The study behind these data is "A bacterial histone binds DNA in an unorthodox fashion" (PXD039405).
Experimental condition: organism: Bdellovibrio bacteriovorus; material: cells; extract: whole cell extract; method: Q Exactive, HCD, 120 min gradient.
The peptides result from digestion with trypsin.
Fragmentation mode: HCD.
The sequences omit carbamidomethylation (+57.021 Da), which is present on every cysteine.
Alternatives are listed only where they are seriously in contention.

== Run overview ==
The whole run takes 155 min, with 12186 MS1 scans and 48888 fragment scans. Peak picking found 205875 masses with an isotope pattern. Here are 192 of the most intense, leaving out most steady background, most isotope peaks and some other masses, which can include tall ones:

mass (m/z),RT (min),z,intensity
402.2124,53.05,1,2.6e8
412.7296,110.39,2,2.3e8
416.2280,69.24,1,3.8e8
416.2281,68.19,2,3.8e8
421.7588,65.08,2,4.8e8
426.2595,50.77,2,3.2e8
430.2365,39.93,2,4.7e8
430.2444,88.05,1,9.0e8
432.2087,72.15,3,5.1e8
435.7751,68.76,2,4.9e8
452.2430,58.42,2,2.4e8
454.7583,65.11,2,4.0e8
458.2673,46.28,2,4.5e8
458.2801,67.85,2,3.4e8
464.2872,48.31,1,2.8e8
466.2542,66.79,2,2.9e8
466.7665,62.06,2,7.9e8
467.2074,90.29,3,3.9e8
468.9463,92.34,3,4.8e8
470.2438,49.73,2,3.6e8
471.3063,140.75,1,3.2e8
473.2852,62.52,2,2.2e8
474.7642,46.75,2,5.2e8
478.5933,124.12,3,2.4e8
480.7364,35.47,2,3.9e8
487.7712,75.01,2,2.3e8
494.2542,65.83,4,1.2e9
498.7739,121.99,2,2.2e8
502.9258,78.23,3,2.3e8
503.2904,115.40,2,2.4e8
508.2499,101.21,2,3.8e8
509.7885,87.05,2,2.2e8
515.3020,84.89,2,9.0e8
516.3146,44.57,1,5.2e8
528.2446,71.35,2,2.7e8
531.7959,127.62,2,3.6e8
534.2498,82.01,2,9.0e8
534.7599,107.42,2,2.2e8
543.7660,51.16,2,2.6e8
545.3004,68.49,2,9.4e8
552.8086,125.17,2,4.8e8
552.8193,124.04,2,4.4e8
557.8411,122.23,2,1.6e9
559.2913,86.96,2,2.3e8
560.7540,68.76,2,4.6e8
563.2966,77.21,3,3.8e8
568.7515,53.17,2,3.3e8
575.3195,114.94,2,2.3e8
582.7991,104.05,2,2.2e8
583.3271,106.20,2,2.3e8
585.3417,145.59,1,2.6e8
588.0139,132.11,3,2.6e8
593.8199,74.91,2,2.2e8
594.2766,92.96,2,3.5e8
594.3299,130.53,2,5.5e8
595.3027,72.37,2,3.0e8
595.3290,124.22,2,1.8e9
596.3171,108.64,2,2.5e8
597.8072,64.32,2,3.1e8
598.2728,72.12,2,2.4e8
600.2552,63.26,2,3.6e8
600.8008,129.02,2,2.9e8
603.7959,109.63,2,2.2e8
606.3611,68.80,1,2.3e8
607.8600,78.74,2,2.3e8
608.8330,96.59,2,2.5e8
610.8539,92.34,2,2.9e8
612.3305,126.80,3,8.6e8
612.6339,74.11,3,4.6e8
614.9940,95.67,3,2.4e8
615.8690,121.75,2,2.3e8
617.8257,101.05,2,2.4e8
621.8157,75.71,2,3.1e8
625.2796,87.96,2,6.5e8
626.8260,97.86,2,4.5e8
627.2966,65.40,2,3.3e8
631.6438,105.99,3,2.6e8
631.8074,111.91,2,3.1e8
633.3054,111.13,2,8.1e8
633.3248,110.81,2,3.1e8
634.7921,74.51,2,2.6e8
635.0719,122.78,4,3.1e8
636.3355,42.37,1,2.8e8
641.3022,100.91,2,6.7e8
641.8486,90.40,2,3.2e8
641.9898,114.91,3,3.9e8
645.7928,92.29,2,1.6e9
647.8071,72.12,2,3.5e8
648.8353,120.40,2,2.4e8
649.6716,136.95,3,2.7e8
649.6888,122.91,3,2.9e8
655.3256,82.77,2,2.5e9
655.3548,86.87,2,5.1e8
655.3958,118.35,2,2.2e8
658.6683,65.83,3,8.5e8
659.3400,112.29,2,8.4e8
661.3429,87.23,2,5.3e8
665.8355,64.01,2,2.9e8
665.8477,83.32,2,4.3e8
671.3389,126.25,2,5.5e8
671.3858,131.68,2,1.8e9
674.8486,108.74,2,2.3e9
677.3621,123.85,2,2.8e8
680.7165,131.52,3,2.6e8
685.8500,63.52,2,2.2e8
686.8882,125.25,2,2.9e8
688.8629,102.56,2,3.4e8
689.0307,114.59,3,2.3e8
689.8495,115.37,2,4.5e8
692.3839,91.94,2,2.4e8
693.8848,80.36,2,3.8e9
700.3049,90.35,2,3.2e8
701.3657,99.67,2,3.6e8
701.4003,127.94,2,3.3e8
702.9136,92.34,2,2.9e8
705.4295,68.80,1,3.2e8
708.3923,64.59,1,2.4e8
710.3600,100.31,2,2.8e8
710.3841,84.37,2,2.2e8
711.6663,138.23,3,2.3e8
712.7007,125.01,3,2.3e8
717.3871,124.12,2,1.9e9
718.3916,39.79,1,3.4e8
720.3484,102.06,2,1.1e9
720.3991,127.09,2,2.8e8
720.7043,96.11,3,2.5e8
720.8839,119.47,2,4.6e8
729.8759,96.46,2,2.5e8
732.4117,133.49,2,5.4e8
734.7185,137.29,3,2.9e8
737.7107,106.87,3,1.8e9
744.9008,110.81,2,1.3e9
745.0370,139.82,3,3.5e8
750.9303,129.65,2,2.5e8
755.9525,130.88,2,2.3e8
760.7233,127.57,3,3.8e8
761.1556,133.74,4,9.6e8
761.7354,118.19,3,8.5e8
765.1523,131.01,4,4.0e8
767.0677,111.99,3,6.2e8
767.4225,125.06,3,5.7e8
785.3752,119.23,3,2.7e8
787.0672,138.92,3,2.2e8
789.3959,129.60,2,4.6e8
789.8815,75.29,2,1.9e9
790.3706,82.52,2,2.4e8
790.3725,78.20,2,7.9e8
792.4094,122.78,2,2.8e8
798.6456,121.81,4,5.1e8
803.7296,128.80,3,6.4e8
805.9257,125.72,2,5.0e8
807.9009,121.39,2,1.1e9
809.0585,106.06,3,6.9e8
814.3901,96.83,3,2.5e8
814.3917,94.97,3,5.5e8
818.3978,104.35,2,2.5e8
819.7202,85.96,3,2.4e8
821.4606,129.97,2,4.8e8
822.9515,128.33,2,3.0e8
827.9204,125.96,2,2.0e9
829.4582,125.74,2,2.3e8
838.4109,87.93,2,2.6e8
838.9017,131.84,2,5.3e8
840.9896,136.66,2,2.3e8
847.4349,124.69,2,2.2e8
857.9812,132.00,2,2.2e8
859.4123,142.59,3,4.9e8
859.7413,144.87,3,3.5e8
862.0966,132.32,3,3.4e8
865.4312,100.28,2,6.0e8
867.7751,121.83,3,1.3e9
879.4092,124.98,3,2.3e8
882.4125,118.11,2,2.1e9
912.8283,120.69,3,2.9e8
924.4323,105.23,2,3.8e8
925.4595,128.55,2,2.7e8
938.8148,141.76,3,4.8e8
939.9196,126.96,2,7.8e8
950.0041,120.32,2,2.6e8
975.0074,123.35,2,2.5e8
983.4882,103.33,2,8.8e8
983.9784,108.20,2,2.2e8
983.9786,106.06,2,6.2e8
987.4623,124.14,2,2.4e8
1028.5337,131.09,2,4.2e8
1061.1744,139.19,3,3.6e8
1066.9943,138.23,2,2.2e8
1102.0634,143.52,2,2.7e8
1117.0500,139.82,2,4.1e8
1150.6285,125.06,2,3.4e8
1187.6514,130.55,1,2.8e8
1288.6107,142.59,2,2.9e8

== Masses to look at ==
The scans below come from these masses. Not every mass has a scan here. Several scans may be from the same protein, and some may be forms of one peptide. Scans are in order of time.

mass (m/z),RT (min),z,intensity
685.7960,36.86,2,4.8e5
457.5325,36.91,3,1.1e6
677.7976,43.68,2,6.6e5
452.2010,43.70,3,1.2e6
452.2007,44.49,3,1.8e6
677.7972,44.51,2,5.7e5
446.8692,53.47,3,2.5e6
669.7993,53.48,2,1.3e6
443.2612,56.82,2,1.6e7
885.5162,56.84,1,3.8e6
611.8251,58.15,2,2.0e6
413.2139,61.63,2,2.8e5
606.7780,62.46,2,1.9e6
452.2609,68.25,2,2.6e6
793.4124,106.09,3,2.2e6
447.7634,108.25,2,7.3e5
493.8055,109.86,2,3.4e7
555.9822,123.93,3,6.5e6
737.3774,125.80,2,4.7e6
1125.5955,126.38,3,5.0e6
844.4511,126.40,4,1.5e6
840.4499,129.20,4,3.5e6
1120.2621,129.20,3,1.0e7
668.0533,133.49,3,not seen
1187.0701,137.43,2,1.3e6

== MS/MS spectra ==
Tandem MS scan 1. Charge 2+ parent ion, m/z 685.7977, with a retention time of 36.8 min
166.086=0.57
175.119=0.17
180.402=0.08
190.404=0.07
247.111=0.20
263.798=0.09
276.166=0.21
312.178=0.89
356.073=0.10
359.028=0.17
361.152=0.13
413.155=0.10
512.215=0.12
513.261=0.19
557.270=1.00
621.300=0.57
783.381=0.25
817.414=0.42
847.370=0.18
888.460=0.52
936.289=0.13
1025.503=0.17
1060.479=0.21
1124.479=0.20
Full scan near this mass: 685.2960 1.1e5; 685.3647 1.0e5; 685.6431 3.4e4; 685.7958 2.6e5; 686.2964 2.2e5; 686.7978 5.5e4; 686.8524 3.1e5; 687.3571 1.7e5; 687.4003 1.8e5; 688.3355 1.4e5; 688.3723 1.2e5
Interpreted peaks: 175.119 = y1 +R, 312.178 = y2 +H, 847.370 = y7, 1124.479 = y9 +NY, 247.111 = b2 +VM(ox), 361.152 = b3 +N, 1060.479 = y9-CH4SO
Sequence: VM(ox)NYTM(ox)TADHR [confident, 99%]
Protein: Dihydrolipoamide acetyltransferase component of pyruvate dehydrogenase complex (pdhC, Q6MPR6)

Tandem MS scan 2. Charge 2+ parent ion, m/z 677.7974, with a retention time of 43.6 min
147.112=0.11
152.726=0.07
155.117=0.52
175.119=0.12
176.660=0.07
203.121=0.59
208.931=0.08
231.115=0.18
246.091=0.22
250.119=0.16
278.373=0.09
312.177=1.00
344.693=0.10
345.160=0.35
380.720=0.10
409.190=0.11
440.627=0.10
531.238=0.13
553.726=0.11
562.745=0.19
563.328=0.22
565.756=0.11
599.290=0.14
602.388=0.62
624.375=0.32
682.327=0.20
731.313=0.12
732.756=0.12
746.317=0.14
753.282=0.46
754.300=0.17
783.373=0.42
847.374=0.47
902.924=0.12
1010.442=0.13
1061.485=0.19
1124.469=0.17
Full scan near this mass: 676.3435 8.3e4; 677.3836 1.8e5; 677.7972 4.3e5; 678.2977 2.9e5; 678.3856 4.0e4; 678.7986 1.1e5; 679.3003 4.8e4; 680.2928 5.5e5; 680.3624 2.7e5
Against scan 1, this peptide measures about 16.00 Da lighter. The peaks in common include that scan's y1, y2, y7 and y9. Moved by the same mass: that scan's b2 to 231.115, b3 to 345.160.
Interpreted peaks: 175.119 = y1 +R, 312.177 = y2 +H, 599.290 = y5 +TAD, 746.317 = y6 +M(ox), 847.374 = y7 +T, 1010.442 = y8 +Y, 1124.469 = y9 +N, 562.745 = y9++, 231.115 = b2 +VM, 345.160 = b3 +N, 409.190 = y3-H2O, 682.327 = y6-CH4SO, 783.373 = y7-CH4SO, 203.121 = a2, 246.091 = internal MN
Sequence: VMNYTM(ox)TADHR [confident, 99%]
Protein: Dihydrolipoamide acetyltransferase component of pyruvate dehydrogenase complex (pdhC, Q6MPR6)

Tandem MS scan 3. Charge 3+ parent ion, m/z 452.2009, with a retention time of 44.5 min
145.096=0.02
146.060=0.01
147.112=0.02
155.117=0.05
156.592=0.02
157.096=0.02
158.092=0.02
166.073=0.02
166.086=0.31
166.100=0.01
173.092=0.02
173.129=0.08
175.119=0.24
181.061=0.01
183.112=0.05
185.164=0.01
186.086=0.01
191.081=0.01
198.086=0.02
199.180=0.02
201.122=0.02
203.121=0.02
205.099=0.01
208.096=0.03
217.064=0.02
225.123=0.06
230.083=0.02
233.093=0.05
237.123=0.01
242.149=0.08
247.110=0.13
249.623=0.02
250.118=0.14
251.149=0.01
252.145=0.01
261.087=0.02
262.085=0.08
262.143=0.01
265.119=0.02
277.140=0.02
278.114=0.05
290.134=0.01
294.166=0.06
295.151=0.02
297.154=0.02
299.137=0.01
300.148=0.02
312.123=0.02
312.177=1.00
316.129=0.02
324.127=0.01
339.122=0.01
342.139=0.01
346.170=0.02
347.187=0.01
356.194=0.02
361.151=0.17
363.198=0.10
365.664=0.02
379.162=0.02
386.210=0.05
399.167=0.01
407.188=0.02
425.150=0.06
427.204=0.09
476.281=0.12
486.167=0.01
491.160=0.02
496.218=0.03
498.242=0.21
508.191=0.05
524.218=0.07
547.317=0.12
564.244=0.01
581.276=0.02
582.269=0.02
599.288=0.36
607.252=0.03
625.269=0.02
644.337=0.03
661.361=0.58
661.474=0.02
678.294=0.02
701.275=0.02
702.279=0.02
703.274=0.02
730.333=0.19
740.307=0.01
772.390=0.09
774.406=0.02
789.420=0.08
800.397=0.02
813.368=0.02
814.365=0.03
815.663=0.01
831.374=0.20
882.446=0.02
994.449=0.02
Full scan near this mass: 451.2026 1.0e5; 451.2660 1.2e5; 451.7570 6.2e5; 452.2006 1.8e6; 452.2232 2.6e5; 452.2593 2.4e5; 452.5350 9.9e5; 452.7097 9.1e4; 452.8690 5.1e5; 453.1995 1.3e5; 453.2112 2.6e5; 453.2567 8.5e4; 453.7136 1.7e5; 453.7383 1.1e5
Same neutral mass as scan 2, in a different charge state. A modification may sit on another residue here, which would move the fragments between the two sites. Recurring here: scan 2's y1, y2 and y5.
Interpreted peaks: 175.119 = y1 +R, 312.177 = y2 +H, 156.592 = y2++, 427.204 = y3 +D, 498.242 = y4 +A, 249.623 = y4++, 599.288 = y5 +T, 300.148 = y5++, 730.333 = y6 +M, 365.664 = y6++, 831.374 = y7 +T, 994.449 = y8 +Y, 247.110 = b2 +VM(ox), 361.151 = b3 +N, 524.218 = b4 +Y, 625.269 = b5 +T, 158.092 = y1-NH3, 294.166 = y2-H2O, 295.151 = y2-NH3, 205.099 = y3-H2O++, 581.276 = y5-H2O, 582.269 = y5-NH3, 813.368 = y7-H2O, 407.188 = y7-H2O++, 183.112 = b2-CH4SO, 297.154 = b3-CH4SO, 607.252 = b5-H2O, 496.218 = a4, 145.096 = internal TA-CO, 173.092 = internal TA, 233.093 = internal TM, 237.123 = internal YT-CO, 250.118 = internal NY-CO, 262.085 = internal M(ox)N, 265.119 = internal YT, 278.114 = internal NY, 324.127 = internal ADH, 379.162 = internal NYT, 425.150 = internal M(ox)NY
Sequence: VM(ox)NYTMTADHR [confident, 99%]
Protein: Dihydrolipoamide acetyltransferase component of pyruvate dehydrogenase complex (pdhC, Q6MPR6)

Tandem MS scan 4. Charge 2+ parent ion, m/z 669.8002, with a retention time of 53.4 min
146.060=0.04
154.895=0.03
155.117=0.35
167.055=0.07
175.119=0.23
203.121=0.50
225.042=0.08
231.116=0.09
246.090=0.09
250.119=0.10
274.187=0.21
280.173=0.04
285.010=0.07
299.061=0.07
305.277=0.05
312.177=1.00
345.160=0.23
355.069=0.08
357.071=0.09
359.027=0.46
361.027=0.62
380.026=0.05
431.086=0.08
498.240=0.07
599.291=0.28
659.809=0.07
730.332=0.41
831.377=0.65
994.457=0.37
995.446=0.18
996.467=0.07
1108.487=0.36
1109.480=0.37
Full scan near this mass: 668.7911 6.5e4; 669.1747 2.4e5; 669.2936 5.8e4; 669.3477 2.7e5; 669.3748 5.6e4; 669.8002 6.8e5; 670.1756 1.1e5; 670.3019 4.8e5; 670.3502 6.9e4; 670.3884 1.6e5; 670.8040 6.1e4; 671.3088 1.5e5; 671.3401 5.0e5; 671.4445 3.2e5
Compared with scan 2, this peptide measures about 15.99 Da lighter. Shared peaks include that scan's b2, b3, y1, y2 and y5. Moved by the same mass: that scan's y6 to 730.332, y7 to 831.377, y9 to 1108.487.
Interpreted peaks: 175.119 = y1 +R, 312.177 = y2 +H, 498.240 = y4 +AD, 599.291 = y5 +T, 730.332 = y6 +M, 831.377 = y7 +T, 1108.487 = y9 +NY, 231.116 = b2 +VM, 345.160 = b3 +N, 203.121 = a2, 246.090 = internal MN
Sequence: VMNYTMTADHR [confident, 99%]
Protein: Dihydrolipoamide acetyltransferase component of pyruvate dehydrogenase complex (pdhC, Q6MPR6)

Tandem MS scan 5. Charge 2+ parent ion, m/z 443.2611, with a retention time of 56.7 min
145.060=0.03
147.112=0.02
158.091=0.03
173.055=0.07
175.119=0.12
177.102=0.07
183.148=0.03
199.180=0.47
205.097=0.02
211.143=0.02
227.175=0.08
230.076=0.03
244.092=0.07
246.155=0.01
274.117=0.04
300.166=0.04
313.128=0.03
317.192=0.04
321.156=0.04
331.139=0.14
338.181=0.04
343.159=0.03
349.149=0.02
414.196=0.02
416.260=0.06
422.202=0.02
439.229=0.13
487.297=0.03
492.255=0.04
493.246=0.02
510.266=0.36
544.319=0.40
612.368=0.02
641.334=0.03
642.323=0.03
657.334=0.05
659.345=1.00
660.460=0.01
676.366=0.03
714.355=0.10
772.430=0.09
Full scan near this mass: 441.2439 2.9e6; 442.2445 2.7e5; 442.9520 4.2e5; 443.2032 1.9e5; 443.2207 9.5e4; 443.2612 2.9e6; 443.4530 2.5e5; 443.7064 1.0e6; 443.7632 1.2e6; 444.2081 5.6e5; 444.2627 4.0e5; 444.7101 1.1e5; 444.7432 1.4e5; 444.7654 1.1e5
Interpreted peaks: 175.119 = y1 +R, 246.155 = y2 +A, 317.192 = y3 +A, 416.260 = y4 +V, 487.297 = y5 +A, 544.319 = y6 +G, 659.345 = y7 +D, 772.430 = y8 +I, 227.175 = b2 +LI, 158.091 = y1-NH3, 300.166 = y3-NH3, 641.334 = y7-H2O, 642.323 = y7-NH3, 199.180 = a2, 145.060 = internal DG-CO, 173.055 = internal DG, 244.092 = internal DGA, 343.159 = internal DGAV
Sequence: LIDGAVAAR [confident, 99%]
Protein: Dihydrolipoamide acetyltransferase component of pyruvate dehydrogenase complex (pdhC, Q6MPR6)

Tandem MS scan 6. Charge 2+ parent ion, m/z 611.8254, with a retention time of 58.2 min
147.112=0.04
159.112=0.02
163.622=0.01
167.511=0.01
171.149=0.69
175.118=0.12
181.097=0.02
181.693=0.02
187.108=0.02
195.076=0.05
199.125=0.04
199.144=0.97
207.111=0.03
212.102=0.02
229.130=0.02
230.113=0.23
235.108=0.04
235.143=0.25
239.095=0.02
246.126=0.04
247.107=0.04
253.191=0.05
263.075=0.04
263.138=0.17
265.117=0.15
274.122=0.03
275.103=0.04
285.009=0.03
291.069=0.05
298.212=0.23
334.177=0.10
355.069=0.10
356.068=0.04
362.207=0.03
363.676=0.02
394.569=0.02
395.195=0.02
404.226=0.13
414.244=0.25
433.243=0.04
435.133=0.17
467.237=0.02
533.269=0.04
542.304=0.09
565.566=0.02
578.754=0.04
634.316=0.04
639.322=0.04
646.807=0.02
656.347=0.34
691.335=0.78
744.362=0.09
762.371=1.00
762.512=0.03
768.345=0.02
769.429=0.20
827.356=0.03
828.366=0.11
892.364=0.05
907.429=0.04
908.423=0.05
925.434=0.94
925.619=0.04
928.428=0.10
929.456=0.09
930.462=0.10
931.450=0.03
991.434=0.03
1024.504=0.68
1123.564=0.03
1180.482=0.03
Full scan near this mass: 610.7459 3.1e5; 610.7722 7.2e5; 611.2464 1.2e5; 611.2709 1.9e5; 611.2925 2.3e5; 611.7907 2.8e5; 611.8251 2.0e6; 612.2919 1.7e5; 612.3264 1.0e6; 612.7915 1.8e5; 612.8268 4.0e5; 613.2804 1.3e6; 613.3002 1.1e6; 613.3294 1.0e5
Interpreted peaks: 175.118 = y1 +R, 404.226 = y4 +ASA, 533.269 = y5 +E, 634.316 = y6 +T, 691.335 = y7 +G, 762.371 = y8 +A, 925.434 = y9 +Y, 1024.504 = y10 +V, 1123.564 = y11 +V, 199.144 = b2 +VV, 298.212 = b3 +V, 229.130 = y2-NH3, 744.362 = y8-H2O, 907.429 = y9-H2O, 171.149 = a2, 207.111 = internal YA-CO, 212.102 = internal AGT-H2O, 230.113 = internal AGT, 235.108 = internal YA, 235.143 = internal VY-CO, 263.138 = internal VY, 334.177 = internal VYA, 362.207 = internal VVY, 433.243 = internal VVYA
Sequence: VVVYAGTEASAR [confident, 99%]
Protein: Uncharacterized protein (Bd3832, Q6MGT9)

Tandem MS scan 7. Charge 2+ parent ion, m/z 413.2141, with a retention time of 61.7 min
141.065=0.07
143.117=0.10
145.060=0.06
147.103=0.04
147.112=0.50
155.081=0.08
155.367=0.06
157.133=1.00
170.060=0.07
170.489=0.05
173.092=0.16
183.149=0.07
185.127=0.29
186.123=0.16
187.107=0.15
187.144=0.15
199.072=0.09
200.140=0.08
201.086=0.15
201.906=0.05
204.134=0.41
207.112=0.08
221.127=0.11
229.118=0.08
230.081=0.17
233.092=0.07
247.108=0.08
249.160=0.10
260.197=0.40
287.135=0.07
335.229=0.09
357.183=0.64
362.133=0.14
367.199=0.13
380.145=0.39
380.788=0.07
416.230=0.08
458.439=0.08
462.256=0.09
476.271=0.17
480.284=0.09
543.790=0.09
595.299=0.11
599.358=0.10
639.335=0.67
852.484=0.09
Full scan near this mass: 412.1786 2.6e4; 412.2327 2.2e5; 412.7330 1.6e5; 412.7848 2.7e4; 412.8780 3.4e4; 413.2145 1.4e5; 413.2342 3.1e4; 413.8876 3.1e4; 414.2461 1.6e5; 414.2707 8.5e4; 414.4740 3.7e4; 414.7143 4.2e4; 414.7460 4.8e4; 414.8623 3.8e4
Interpreted peaks: nothing assigned
Sequence: no peptide assigned

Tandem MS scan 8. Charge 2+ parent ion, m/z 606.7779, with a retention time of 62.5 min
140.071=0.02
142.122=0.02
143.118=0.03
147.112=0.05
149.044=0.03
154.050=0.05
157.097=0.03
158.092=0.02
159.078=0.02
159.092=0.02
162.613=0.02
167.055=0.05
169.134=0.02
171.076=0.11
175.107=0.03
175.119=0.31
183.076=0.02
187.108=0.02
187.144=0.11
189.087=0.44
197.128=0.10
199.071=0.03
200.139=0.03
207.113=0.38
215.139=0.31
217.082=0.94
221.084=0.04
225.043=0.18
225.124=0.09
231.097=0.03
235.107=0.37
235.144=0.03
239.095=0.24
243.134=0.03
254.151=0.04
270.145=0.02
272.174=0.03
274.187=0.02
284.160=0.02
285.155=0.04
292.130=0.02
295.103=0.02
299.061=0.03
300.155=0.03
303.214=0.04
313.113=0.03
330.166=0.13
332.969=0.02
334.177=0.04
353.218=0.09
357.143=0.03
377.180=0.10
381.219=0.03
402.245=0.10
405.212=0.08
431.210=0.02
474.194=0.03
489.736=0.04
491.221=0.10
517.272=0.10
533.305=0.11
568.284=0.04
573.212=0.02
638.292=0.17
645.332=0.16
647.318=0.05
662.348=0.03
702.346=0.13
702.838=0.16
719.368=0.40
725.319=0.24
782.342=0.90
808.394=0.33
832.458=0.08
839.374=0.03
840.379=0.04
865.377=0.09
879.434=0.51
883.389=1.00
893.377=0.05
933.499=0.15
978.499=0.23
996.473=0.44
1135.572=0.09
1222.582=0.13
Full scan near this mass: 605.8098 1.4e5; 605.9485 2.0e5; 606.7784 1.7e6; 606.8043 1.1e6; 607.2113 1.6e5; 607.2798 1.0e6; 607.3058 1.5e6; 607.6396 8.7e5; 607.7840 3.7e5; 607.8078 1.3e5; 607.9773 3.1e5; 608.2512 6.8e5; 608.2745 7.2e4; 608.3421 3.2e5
Interpreted peaks: 175.119 = y1 +R, 377.180 = y3 +SD, 491.221 = y4 +N, 638.292 = y5 +F, 725.319 = y6 +S, 782.342 = y7 +G, 883.389 = y8 +T, 996.473 = y9 +L, 217.082 = b2 +SE, 330.166 = b3 +L, 431.210 = b4 +T, 158.092 = y1-NH3, 474.194 = y4-NH3, 865.377 = y8-H2O, 489.736 = y9-H2O++, 199.071 = b2-H2O, 189.087 = a2, 159.078 = internal TG, 187.144 = internal LT-CO, 197.128 = internal LT-H2O, 215.139 = internal LT, 225.124 = internal EL-H2O, 243.134 = internal EL, 292.130 = internal GSF
Sequence: SELTGSFNSDR [confident, 99%]
Protein: Uncharacterized protein (Bd3832, Q6MGT9)
Apparently also in the isolation window: AYVAYQDQVR, 2+, precursor 606.80. Ions: 235.107 = b2, 274.187 = y2, 334.177 = b3, 402.245 = y3, 405.212 = b4, 517.272 = y4, 645.332 = y5, 808.394 = y6, 879.434 = y7, 978.499 = y8

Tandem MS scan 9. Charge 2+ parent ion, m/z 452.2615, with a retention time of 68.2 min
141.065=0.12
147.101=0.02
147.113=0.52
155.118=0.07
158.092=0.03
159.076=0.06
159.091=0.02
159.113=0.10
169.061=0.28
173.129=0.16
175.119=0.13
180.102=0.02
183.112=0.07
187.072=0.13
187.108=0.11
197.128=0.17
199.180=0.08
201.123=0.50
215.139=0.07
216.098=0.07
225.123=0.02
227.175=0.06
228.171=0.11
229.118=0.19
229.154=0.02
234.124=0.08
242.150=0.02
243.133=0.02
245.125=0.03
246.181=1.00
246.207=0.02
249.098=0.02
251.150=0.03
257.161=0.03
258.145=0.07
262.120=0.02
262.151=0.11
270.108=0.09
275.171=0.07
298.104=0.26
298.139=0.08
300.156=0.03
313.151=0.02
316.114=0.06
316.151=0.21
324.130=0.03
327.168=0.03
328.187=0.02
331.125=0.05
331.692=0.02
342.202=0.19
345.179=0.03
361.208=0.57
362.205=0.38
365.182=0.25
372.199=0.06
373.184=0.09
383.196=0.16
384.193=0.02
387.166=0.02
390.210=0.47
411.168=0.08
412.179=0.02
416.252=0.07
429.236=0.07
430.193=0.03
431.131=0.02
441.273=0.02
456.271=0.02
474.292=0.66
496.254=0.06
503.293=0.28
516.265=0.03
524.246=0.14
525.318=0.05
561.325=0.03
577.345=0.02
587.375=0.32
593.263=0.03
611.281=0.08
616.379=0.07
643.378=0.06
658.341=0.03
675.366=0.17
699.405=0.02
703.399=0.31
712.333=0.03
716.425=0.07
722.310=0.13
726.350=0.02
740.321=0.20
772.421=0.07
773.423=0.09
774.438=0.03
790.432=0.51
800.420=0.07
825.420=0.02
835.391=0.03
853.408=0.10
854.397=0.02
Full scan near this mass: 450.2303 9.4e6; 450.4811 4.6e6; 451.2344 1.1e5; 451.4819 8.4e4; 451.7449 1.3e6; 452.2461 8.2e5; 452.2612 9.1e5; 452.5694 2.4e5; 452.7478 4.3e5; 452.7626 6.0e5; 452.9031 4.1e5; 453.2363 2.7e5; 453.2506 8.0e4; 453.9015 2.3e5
Interpreted peaks: 147.113 = y1 +K, 275.171 = y2 +Q, 362.205 = y3 +S, 703.399 = y6 +DLL, 790.432 = y7 +S, 201.123 = b2 +LS, 316.151 = b3 +D, 429.236 = b4 +L, 257.161 = y2-H2O, 258.145 = y2-NH3, 345.179 = y3-NH3, 772.421 = y7-H2O, 183.112 = b2-H2O, 298.139 = b3-H2O, 173.129 = a2, 342.202 = internal DLL
Sequence: LSDLLSQK [confident, 99%]
Protein: Uncharacterized protein (Bd3832, Q6MGT9)
Apparently also in the isolation window: EGEIIDVK, 2+, precursor 451.74. Ions: 187.072 = b2, 246.181 = y2, 316.114 = b3, 361.208 = y3, 474.292 = y4, 587.375 = y5

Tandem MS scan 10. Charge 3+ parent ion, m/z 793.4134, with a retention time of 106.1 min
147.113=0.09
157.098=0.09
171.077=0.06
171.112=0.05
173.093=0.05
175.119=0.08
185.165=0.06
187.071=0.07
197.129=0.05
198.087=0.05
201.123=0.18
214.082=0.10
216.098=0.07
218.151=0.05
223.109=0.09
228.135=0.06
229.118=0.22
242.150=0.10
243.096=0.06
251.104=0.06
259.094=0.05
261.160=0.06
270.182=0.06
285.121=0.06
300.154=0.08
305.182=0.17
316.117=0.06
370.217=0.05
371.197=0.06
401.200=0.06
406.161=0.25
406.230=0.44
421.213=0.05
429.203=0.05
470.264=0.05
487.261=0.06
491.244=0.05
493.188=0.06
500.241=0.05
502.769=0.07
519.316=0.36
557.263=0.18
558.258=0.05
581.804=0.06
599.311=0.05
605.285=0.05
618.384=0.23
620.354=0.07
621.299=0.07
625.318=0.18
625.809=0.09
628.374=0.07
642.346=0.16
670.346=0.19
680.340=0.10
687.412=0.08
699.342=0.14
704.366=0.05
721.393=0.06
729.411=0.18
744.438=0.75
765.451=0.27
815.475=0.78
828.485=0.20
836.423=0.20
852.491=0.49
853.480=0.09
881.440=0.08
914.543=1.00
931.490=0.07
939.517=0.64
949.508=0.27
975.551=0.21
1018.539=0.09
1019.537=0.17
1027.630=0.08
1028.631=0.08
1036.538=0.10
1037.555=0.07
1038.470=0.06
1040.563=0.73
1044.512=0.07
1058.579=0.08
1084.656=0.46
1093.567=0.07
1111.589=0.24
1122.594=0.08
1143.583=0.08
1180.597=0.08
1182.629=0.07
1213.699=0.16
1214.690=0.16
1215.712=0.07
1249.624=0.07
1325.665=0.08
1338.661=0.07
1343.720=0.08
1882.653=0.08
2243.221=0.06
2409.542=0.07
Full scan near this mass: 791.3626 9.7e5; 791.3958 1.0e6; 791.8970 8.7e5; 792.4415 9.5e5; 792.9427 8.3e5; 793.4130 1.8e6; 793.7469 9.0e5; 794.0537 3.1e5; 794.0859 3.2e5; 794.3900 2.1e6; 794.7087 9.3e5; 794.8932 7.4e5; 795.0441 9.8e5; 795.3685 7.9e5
Interpreted peaks: 147.113 = y1 +K, 218.151 = y2 +A, 305.182 = y3 +S, 406.230 = y4 +T, 519.316 = y5 +I, 618.384 = y6 +V, 765.451 = y7 +F, 852.491 = y8 +S, 939.517 = y9 +S, 470.264 = y9++, 1040.563 = y10 +T, 1111.589 = y11 +A, 157.098 = b2 +GV, 270.182 = b3 +L, 620.354 = b6 +NVH, 721.393 = b7 +T, 836.423 = b8 +D, 949.508 = b9 +L, 1036.538 = b10 +S, 1180.597 = b12 +SG, 1338.661 = b14 +SA, 201.123 = y2-NH3, 1325.665 = y14-NH3, 704.366 = b7-NH3, 931.490 = b9-H2O, 1018.539 = b10-H2O, 581.804 = b12-H2O++, 1249.624 = b13-H2O, 625.318 = b13-H2O++, 625.809 = b13-NH3++, 198.087 = internal GSA-H2O, 216.098 = internal GSA
Sequence: GVLNVHTDLSSGSATSSFVITSAK [confident, 99%]
Protein: Uncharacterized protein (Bd3832, Q6MGT9)

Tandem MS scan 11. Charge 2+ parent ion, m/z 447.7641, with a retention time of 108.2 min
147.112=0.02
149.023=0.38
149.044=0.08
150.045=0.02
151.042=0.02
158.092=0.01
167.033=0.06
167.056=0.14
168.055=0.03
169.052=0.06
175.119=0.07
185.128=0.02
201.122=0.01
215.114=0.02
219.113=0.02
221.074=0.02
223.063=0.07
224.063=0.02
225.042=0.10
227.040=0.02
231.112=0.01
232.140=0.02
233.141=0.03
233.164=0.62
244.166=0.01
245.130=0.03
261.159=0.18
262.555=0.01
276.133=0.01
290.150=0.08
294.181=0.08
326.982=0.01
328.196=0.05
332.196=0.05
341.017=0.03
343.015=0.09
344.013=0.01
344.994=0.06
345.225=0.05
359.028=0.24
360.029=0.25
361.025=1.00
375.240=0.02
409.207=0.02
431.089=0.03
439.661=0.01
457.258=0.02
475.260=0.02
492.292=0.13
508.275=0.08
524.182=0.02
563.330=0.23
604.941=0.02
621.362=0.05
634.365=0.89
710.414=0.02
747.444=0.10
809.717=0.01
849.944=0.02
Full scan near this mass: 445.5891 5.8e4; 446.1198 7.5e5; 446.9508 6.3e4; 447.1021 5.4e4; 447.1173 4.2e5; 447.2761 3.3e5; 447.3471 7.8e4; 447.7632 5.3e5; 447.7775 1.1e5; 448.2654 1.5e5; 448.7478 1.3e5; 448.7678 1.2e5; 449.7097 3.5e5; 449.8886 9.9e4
Interpreted peaks: 175.119 = y1 +R, 232.140 = y2 +G, 345.225 = y3 +I, 492.292 = y4 +F, 563.330 = y5 +A, 634.365 = y6 +A, 747.444 = y7 +L, 261.159 = b2 +FL, 332.196 = b3 +A, 158.092 = y1-NH3, 215.114 = y2-NH3, 328.196 = y3-NH3, 233.164 = a2, 185.128 = internal LA, 219.113 = internal AF, 290.150 = internal AAF
Sequence: FLAAFIGR [confident, 99%]
Protein: Dihydrolipoamide acetyltransferase component of pyruvate dehydrogenase complex (pdhC, Q6MPR6)

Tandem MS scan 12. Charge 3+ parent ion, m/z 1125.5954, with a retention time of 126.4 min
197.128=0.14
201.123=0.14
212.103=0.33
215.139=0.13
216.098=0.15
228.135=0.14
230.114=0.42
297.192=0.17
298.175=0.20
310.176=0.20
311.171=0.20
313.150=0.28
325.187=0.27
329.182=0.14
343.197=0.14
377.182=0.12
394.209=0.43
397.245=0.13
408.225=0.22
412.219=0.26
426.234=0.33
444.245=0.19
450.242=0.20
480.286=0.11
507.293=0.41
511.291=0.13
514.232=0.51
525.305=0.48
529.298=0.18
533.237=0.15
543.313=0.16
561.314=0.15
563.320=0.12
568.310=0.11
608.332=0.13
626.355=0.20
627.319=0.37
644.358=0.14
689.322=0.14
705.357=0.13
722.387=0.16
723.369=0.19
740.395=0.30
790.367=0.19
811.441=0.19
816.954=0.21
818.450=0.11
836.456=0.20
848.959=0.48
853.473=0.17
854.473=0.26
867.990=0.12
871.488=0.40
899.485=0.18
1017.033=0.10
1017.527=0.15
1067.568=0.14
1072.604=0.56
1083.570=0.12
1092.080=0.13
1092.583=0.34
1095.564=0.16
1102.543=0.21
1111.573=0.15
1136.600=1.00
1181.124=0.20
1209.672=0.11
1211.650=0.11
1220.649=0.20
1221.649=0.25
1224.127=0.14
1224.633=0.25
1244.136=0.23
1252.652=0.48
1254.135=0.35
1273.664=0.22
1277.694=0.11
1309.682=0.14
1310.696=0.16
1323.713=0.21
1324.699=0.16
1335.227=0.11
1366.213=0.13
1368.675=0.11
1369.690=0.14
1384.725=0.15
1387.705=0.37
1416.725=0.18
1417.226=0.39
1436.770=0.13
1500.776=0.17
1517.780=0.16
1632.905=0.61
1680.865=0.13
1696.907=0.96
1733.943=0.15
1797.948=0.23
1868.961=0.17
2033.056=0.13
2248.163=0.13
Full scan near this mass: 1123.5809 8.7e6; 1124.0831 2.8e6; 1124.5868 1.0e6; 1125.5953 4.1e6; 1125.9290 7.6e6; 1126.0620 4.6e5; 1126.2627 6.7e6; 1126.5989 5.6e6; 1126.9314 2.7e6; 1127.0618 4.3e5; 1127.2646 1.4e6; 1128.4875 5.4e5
Interpreted peaks: 310.176 = y2 +YK, 514.232 = y4 +GM(ox), 627.319 = y5 +L, 740.395 = y6 +I, 811.441 = y7 +A, 1136.600 = y10 +PEV, 1273.664 = y11 +H, 1387.705 = y12 +N, 1500.776 = y13 +I, 1696.907 = y15 +PV, 848.959 = y15++, 1797.948 = y16 +T, 899.485 = y16++, 1868.961 = y17 +A, 1095.564 = y20++ +GTY, 1224.127 = y23++ +SIG, 1252.652 = y24++ +G, 1366.213 = y26++ +NI, 1416.725 = y27++ +T, 230.114 = b3 +GAT, 343.197 = b4 +I, 444.245 = b5 +T, 543.313 = b6 +V, 644.358 = b7 +T, 871.488 = b9 +NI, 563.320 = y5-CH4SO, 723.369 = y6-NH3, 1072.604 = y10-CH4SO, 1323.713 = y12-CH4SO, 1369.690 = y12-H2O, 1632.905 = y15-CH4SO, 816.954 = y15-CH4SO++, 1220.649 = y24-CH4SO++, 1244.136 = y24-NH3++, 1384.725 = y27-CH4SO++, 212.103 = b3-H2O, 325.187 = b4-H2O, 426.234 = b5-H2O, 525.305 = b6-H2O, 626.355 = b7-H2O, 853.473 = b9-H2O, 854.473 = b9-NH3, 1111.573 = b23-NH3++, 1224.633 = b25-NH3++, 1309.682 = b27-NH3++, 197.128 = internal PV, 201.123 = internal TV, 215.139 = internal TI, 216.098 = internal TN, 228.135 = internal NI, 298.175 = internal TPV, 311.171 = internal TNI-H2O, 329.182 = internal TNI, 561.314 = internal PVINH, 1417.226 = y27++ iso1
Sequence: GATITVTNIGSIGGTYATPVINHPEVAILGM(ox)YK [confident, 99%]
Protein: Dihydrolipoamide acetyltransferase component of pyruvate dehydrogenase complex (pdhC, Q6MPR6)

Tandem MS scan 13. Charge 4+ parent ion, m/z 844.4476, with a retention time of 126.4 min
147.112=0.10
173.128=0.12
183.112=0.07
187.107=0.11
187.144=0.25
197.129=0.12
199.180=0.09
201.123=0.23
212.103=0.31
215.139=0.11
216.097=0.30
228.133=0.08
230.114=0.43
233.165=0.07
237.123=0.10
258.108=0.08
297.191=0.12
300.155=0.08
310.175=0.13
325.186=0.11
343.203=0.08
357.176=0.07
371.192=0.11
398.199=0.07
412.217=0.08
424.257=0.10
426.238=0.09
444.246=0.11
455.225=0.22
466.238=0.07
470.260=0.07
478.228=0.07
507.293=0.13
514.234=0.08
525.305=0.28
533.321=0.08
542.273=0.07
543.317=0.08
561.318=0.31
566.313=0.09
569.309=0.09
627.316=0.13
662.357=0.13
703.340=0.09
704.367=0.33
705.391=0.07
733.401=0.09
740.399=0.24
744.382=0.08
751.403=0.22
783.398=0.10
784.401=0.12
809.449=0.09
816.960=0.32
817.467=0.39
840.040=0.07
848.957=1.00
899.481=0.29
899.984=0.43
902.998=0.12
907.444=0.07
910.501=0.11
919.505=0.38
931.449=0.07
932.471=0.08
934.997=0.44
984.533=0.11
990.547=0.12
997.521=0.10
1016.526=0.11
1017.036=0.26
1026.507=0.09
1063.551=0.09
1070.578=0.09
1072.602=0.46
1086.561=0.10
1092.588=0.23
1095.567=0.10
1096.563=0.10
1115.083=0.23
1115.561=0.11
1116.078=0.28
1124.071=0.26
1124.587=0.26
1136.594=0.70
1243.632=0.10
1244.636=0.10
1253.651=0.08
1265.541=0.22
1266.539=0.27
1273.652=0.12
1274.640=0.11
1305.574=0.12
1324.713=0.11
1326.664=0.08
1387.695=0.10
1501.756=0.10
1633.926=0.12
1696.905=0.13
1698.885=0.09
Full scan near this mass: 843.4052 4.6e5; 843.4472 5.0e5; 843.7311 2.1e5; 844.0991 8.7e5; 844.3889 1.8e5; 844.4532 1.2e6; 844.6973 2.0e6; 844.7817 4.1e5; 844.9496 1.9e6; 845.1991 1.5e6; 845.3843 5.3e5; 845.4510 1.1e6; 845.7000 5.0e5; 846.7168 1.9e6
Same neutral mass as scan 12, in a different charge state and at about the same time. Shared peaks include scan 12's y6, y10, y11, y12, y15, y15++, y16++ and y20++.
Interpreted peaks: 147.112 = y1 +K, 310.175 = y2 +Y, 514.234 = y4 +GM(ox), 627.316 = y5 +L, 740.399 = y6 +I, 910.501 = y8 +VA, 1136.594 = y10 +PE, 1273.652 = y11 +H, 1387.695 = y12 +N, 1696.905 = y15 +PVI, 848.957 = y15++, 566.313 = y15+++, 899.481 = y16++ +T, 934.997 = y17++ +A, 1016.526 = y18++ +Y, 1095.567 = y20++ +GT, 1124.071 = y21++ +G, 230.114 = b3 +GAT, 343.203 = b4 +I, 444.246 = b5 +T, 543.317 = b6 +V, 1072.602 = y10-CH4SO, 816.960 = y15-CH4SO++, 902.998 = y17-CH4SO++, 984.533 = y18-CH4SO++, 1086.561 = y20-H2O++, 1115.083 = y21-H2O++, 1115.561 = y21-NH3++, 1243.632 = y24-H2O++, 212.103 = b3-H2O, 325.186 = b4-H2O, 426.238 = b5-H2O, 525.305 = b6-H2O, 997.521 = b11-H2O, 1326.664 = b15-NH3, 216.097 = internal GGT, 228.133 = internal IGG, 300.155 = internal EVA, 424.257 = internal PVIN, 817.467 = y15-CH4SO++ iso1, 899.984 = y16++ iso1, 1017.036 = y18++ iso1
Sequence: GATITVTNIGSIGGTYATPVINHPEVAILGM(ox)YK [confident, 99%]
Protein: Dihydrolipoamide acetyltransferase component of pyruvate dehydrogenase complex (pdhC, Q6MPR6)

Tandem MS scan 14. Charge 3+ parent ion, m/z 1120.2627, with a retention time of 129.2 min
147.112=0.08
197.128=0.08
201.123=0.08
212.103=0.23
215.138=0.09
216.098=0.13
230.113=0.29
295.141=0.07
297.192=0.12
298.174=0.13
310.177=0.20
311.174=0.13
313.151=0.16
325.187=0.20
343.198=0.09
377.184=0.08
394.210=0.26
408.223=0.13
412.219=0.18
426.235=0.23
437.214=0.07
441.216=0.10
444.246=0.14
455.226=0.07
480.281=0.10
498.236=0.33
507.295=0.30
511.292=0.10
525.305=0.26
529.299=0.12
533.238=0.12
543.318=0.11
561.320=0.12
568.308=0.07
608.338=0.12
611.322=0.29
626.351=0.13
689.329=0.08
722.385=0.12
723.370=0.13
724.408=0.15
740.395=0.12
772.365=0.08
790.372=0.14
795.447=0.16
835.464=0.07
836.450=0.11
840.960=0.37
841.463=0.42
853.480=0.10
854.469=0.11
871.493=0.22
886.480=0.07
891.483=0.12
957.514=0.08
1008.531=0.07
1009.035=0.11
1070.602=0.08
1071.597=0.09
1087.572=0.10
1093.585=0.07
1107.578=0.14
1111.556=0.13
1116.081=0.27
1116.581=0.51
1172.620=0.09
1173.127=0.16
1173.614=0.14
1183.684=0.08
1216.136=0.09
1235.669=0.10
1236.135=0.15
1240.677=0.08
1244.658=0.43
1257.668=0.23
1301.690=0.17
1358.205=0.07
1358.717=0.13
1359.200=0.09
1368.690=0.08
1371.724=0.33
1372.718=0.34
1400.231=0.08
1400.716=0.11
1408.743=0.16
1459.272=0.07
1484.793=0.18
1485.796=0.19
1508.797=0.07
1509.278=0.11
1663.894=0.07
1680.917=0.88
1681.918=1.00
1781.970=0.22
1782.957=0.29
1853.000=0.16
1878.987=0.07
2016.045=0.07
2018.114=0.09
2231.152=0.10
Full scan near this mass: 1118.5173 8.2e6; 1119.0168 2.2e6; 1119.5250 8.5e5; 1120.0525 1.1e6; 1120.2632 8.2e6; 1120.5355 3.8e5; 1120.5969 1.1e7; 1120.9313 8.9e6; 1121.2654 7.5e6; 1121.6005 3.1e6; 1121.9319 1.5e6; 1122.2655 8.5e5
Against scan 13, this peptide measures about 16.00 Da lighter. Recurring here: scan 13's b3, b4, b5, b6, y1 and y2. Shifted by that mass: scan 13's y4 to 498.236, y5 to 611.322, y6 to 724.408, y11 to 1257.668, y12 to 1371.724.
Interpreted peaks: 147.112 = y1 +K, 310.177 = y2 +Y, 441.216 = y3 +M, 498.236 = y4 +G, 611.322 = y5 +L, 724.408 = y6 +I, 795.447 = y7 +A, 1257.668 = y11, 1371.724 = y12 +N, 1484.793 = y13 +I, 1680.917 = y15 +PV, 840.960 = y15++, 1781.970 = y16 +T, 891.483 = y16++, 1853.000 = y17 +A, 2016.045 = y18 +Y, 1008.531 = y18++, 1087.572 = y20++ +GT, 2231.152 = y21 +G, 1116.081 = y21++, 1172.620 = y22++ +I, 1216.136 = y23++ +S, 1244.658 = y24++ +G, 1358.205 = y26++ +NI, 1408.743 = y27++ +T, 1508.797 = y29++ +TV, 230.113 = b3 +GAT, 343.198 = b4 +I, 444.246 = b5 +T, 543.318 = b6 +V, 871.493 = b9 +TNI, 1663.894 = y15-NH3, 1107.578 = y21-NH3++, 1236.135 = y24-NH3++, 1400.231 = y27-NH3++, 212.103 = b3-H2O, 325.187 = b4-H2O, 426.235 = b5-H2O, 525.305 = b6-H2O, 626.351 = b7-H2O, 740.395 = b8-H2O, 853.480 = b9-H2O, 854.469 = b9-NH3, 197.128 = internal PV, 201.123 = internal TV, 215.138 = internal TI, 216.098 = internal TN, 298.174 = internal TPV, 841.463 = y15++ iso1, 1009.035 = y18++ iso1, 1116.581 = y21++ iso1, 1173.127 = y22++ iso1, 1358.717 = y26++ iso1, 1372.718 = y12 iso1, 1485.796 = y13 iso1, 1681.918 = y15 iso1
Sequence: GATITVTNIGSIGGTYATPVINHPEVAILGMYK [confident, 99%]
Protein: Dihydrolipoamide acetyltransferase component of pyruvate dehydrogenase complex (pdhC, Q6MPR6)

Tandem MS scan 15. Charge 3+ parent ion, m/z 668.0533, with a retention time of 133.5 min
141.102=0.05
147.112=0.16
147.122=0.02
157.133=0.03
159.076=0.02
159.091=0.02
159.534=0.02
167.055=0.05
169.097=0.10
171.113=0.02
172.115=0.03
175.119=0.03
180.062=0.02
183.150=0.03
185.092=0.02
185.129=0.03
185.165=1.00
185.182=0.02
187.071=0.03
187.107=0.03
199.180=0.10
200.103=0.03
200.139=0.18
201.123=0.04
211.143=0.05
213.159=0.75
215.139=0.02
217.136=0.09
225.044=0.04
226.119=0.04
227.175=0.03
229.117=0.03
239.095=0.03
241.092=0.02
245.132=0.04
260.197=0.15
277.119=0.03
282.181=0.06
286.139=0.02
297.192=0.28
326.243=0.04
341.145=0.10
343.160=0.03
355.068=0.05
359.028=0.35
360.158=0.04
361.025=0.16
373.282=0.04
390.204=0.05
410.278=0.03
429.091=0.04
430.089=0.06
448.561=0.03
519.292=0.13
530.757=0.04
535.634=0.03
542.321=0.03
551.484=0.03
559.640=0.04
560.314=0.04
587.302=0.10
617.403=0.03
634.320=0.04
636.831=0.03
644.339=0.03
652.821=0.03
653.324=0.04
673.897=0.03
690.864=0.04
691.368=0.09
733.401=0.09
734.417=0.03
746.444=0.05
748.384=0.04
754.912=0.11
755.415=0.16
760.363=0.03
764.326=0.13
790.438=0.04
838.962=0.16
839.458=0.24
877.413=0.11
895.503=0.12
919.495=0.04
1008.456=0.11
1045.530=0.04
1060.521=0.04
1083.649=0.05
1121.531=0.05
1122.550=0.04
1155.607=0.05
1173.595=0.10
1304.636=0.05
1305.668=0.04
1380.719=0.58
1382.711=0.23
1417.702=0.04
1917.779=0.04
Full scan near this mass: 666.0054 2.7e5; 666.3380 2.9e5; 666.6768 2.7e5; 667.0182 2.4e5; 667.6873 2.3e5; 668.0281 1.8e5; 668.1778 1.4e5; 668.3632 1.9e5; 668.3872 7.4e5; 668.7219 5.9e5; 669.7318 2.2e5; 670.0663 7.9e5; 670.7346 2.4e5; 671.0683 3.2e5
Interpreted peaks: 147.112 = y1 +K, 260.197 = y2 +I, 373.282 = y3 +I, 617.403 = y5 +IM, 746.444 = y6 +E, 1155.607 = y9 +DFF, 1380.719 = y11 +PQ, 690.864 = y11++, 754.912 = y12++ +K, 790.438 = y13++ +A, 838.962 = y14++ +P, 559.640 = y14+++, 895.503 = y15++ +L, 213.159 = b2 +VI, 326.243 = b3 +L, 185.165 = a2, 282.181 = internal LPA, 297.192 = internal PAK, 341.145 = internal PQD, 390.204 = internal FEI, 410.278 = internal LPAK, 764.326 = internal PQDFFE, 755.415 = y12++ iso1, 839.458 = y14++ iso1
Sequence: VILPAKPQDFFEIMIIK [confident, 99%]
Protein: Uncharacterized protein (Bd3832, Q6MGT9)

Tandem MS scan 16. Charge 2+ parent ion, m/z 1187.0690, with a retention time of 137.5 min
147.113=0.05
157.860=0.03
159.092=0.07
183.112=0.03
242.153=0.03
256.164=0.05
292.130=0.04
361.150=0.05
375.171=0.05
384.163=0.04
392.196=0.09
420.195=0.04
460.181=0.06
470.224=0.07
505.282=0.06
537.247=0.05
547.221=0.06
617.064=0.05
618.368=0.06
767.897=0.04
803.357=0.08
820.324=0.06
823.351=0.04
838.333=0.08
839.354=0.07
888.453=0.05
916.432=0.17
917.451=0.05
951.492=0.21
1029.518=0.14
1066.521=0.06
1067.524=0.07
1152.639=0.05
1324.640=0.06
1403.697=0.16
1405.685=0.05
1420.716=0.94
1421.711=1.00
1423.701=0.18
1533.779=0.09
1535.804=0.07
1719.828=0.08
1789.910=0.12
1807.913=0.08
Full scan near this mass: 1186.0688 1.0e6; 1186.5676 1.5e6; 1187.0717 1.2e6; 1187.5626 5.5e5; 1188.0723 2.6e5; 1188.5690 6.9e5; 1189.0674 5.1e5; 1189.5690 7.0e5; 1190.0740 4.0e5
Interpreted peaks: 147.113 = y1 +K, 392.196 = y3 +NM, 505.282 = y4 +L, 618.368 = y5 +L, 951.492 = y8 +GFE, 1066.521 = y9 +D, 1420.716 = y13, 1533.779 = y14 +I, 1719.828 = y16 +GE, 292.130 = b3 +AGY, 838.333 = b8, 375.171 = y3-NH3, 1403.697 = y13-NH3, 361.150 = b4-H2O, 547.221 = b5-H2O, 820.324 = b8-H2O, 460.181 = internal WSGE, 470.224 = internal PSGLD, 159.092 = imm(W), 1067.524 = y9 iso1, 1421.711 = y13 iso1
Sequence: AGYSWSGEIPSGLDGFELLNMK at M+2 [probable, 90%]
Protein: Uncharacterized protein (Bd3832, Q6MGT9)

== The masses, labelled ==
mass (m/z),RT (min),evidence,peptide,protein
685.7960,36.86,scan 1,VM(ox)NYTM(ox)TADHR,pdhC
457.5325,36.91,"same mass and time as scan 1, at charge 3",VM(ox)NYTM(ox)TADHR,pdhC
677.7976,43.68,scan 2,VMNYTM(ox)TADHR,pdhC
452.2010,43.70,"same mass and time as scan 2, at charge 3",VMNYTM(ox)TADHR,pdhC
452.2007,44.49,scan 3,VM(ox)NYTMTADHR,pdhC
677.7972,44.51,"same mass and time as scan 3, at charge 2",VM(ox)NYTMTADHR,pdhC
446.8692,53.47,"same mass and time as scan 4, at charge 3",VMNYTMTADHR,pdhC
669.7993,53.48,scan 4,VMNYTMTADHR,pdhC
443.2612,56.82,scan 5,LIDGAVAAR,pdhC
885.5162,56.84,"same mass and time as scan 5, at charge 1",LIDGAVAAR,pdhC
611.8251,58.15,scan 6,VVVYAGTEASAR,Uncharacterized protein (Q6MGT9)
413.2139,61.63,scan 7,unknown,-
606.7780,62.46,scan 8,SELTGSFNSDR,Uncharacterized protein (Q6MGT9)
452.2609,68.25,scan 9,LSDLLSQK,Uncharacterized protein (Q6MGT9)
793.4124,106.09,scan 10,GVLNVHTDLSSGSATSSFVITSAK,Uncharacterized protein (Q6MGT9)
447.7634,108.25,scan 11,FLAAFIGR,pdhC
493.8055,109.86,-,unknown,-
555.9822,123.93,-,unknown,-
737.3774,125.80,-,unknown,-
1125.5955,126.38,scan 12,GATITVTNIGSIGGTYATPVINHPEVAILGM(ox)YK,pdhC
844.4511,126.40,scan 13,GATITVTNIGSIGGTYATPVINHPEVAILGM(ox)YK,pdhC
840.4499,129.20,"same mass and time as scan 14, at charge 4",GATITVTNIGSIGGTYATPVINHPEVAILGMYK,pdhC
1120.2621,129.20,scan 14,GATITVTNIGSIGGTYATPVINHPEVAILGMYK,pdhC
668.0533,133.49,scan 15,VILPAKPQDFFEIMIIK,Uncharacterized protein (Q6MGT9)
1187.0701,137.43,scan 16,AGYSWSGEIPSGLDGFELLNMK at M+2,Uncharacterized protein (Q6MGT9)

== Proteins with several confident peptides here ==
- Scans 1, 2, 3, 4, 5, 11, 12, 13 and 14: 4 peptides of Dihydrolipoamide acetyltransferase component of pyruvate dehydrogenase complex (pdhC, Q6MPR6). These scans cover residues 455-487 and 504-531 of its 543 residues.
- Scans 6, 8, 9, 10, 15 and 16: 6 peptides of Uncharacterized protein (Bd3832, Q6MGT9). These scans cover residues 47-70, 134-141, 158-179, 231-242, 271-281 and 333-349 of its 403 residues.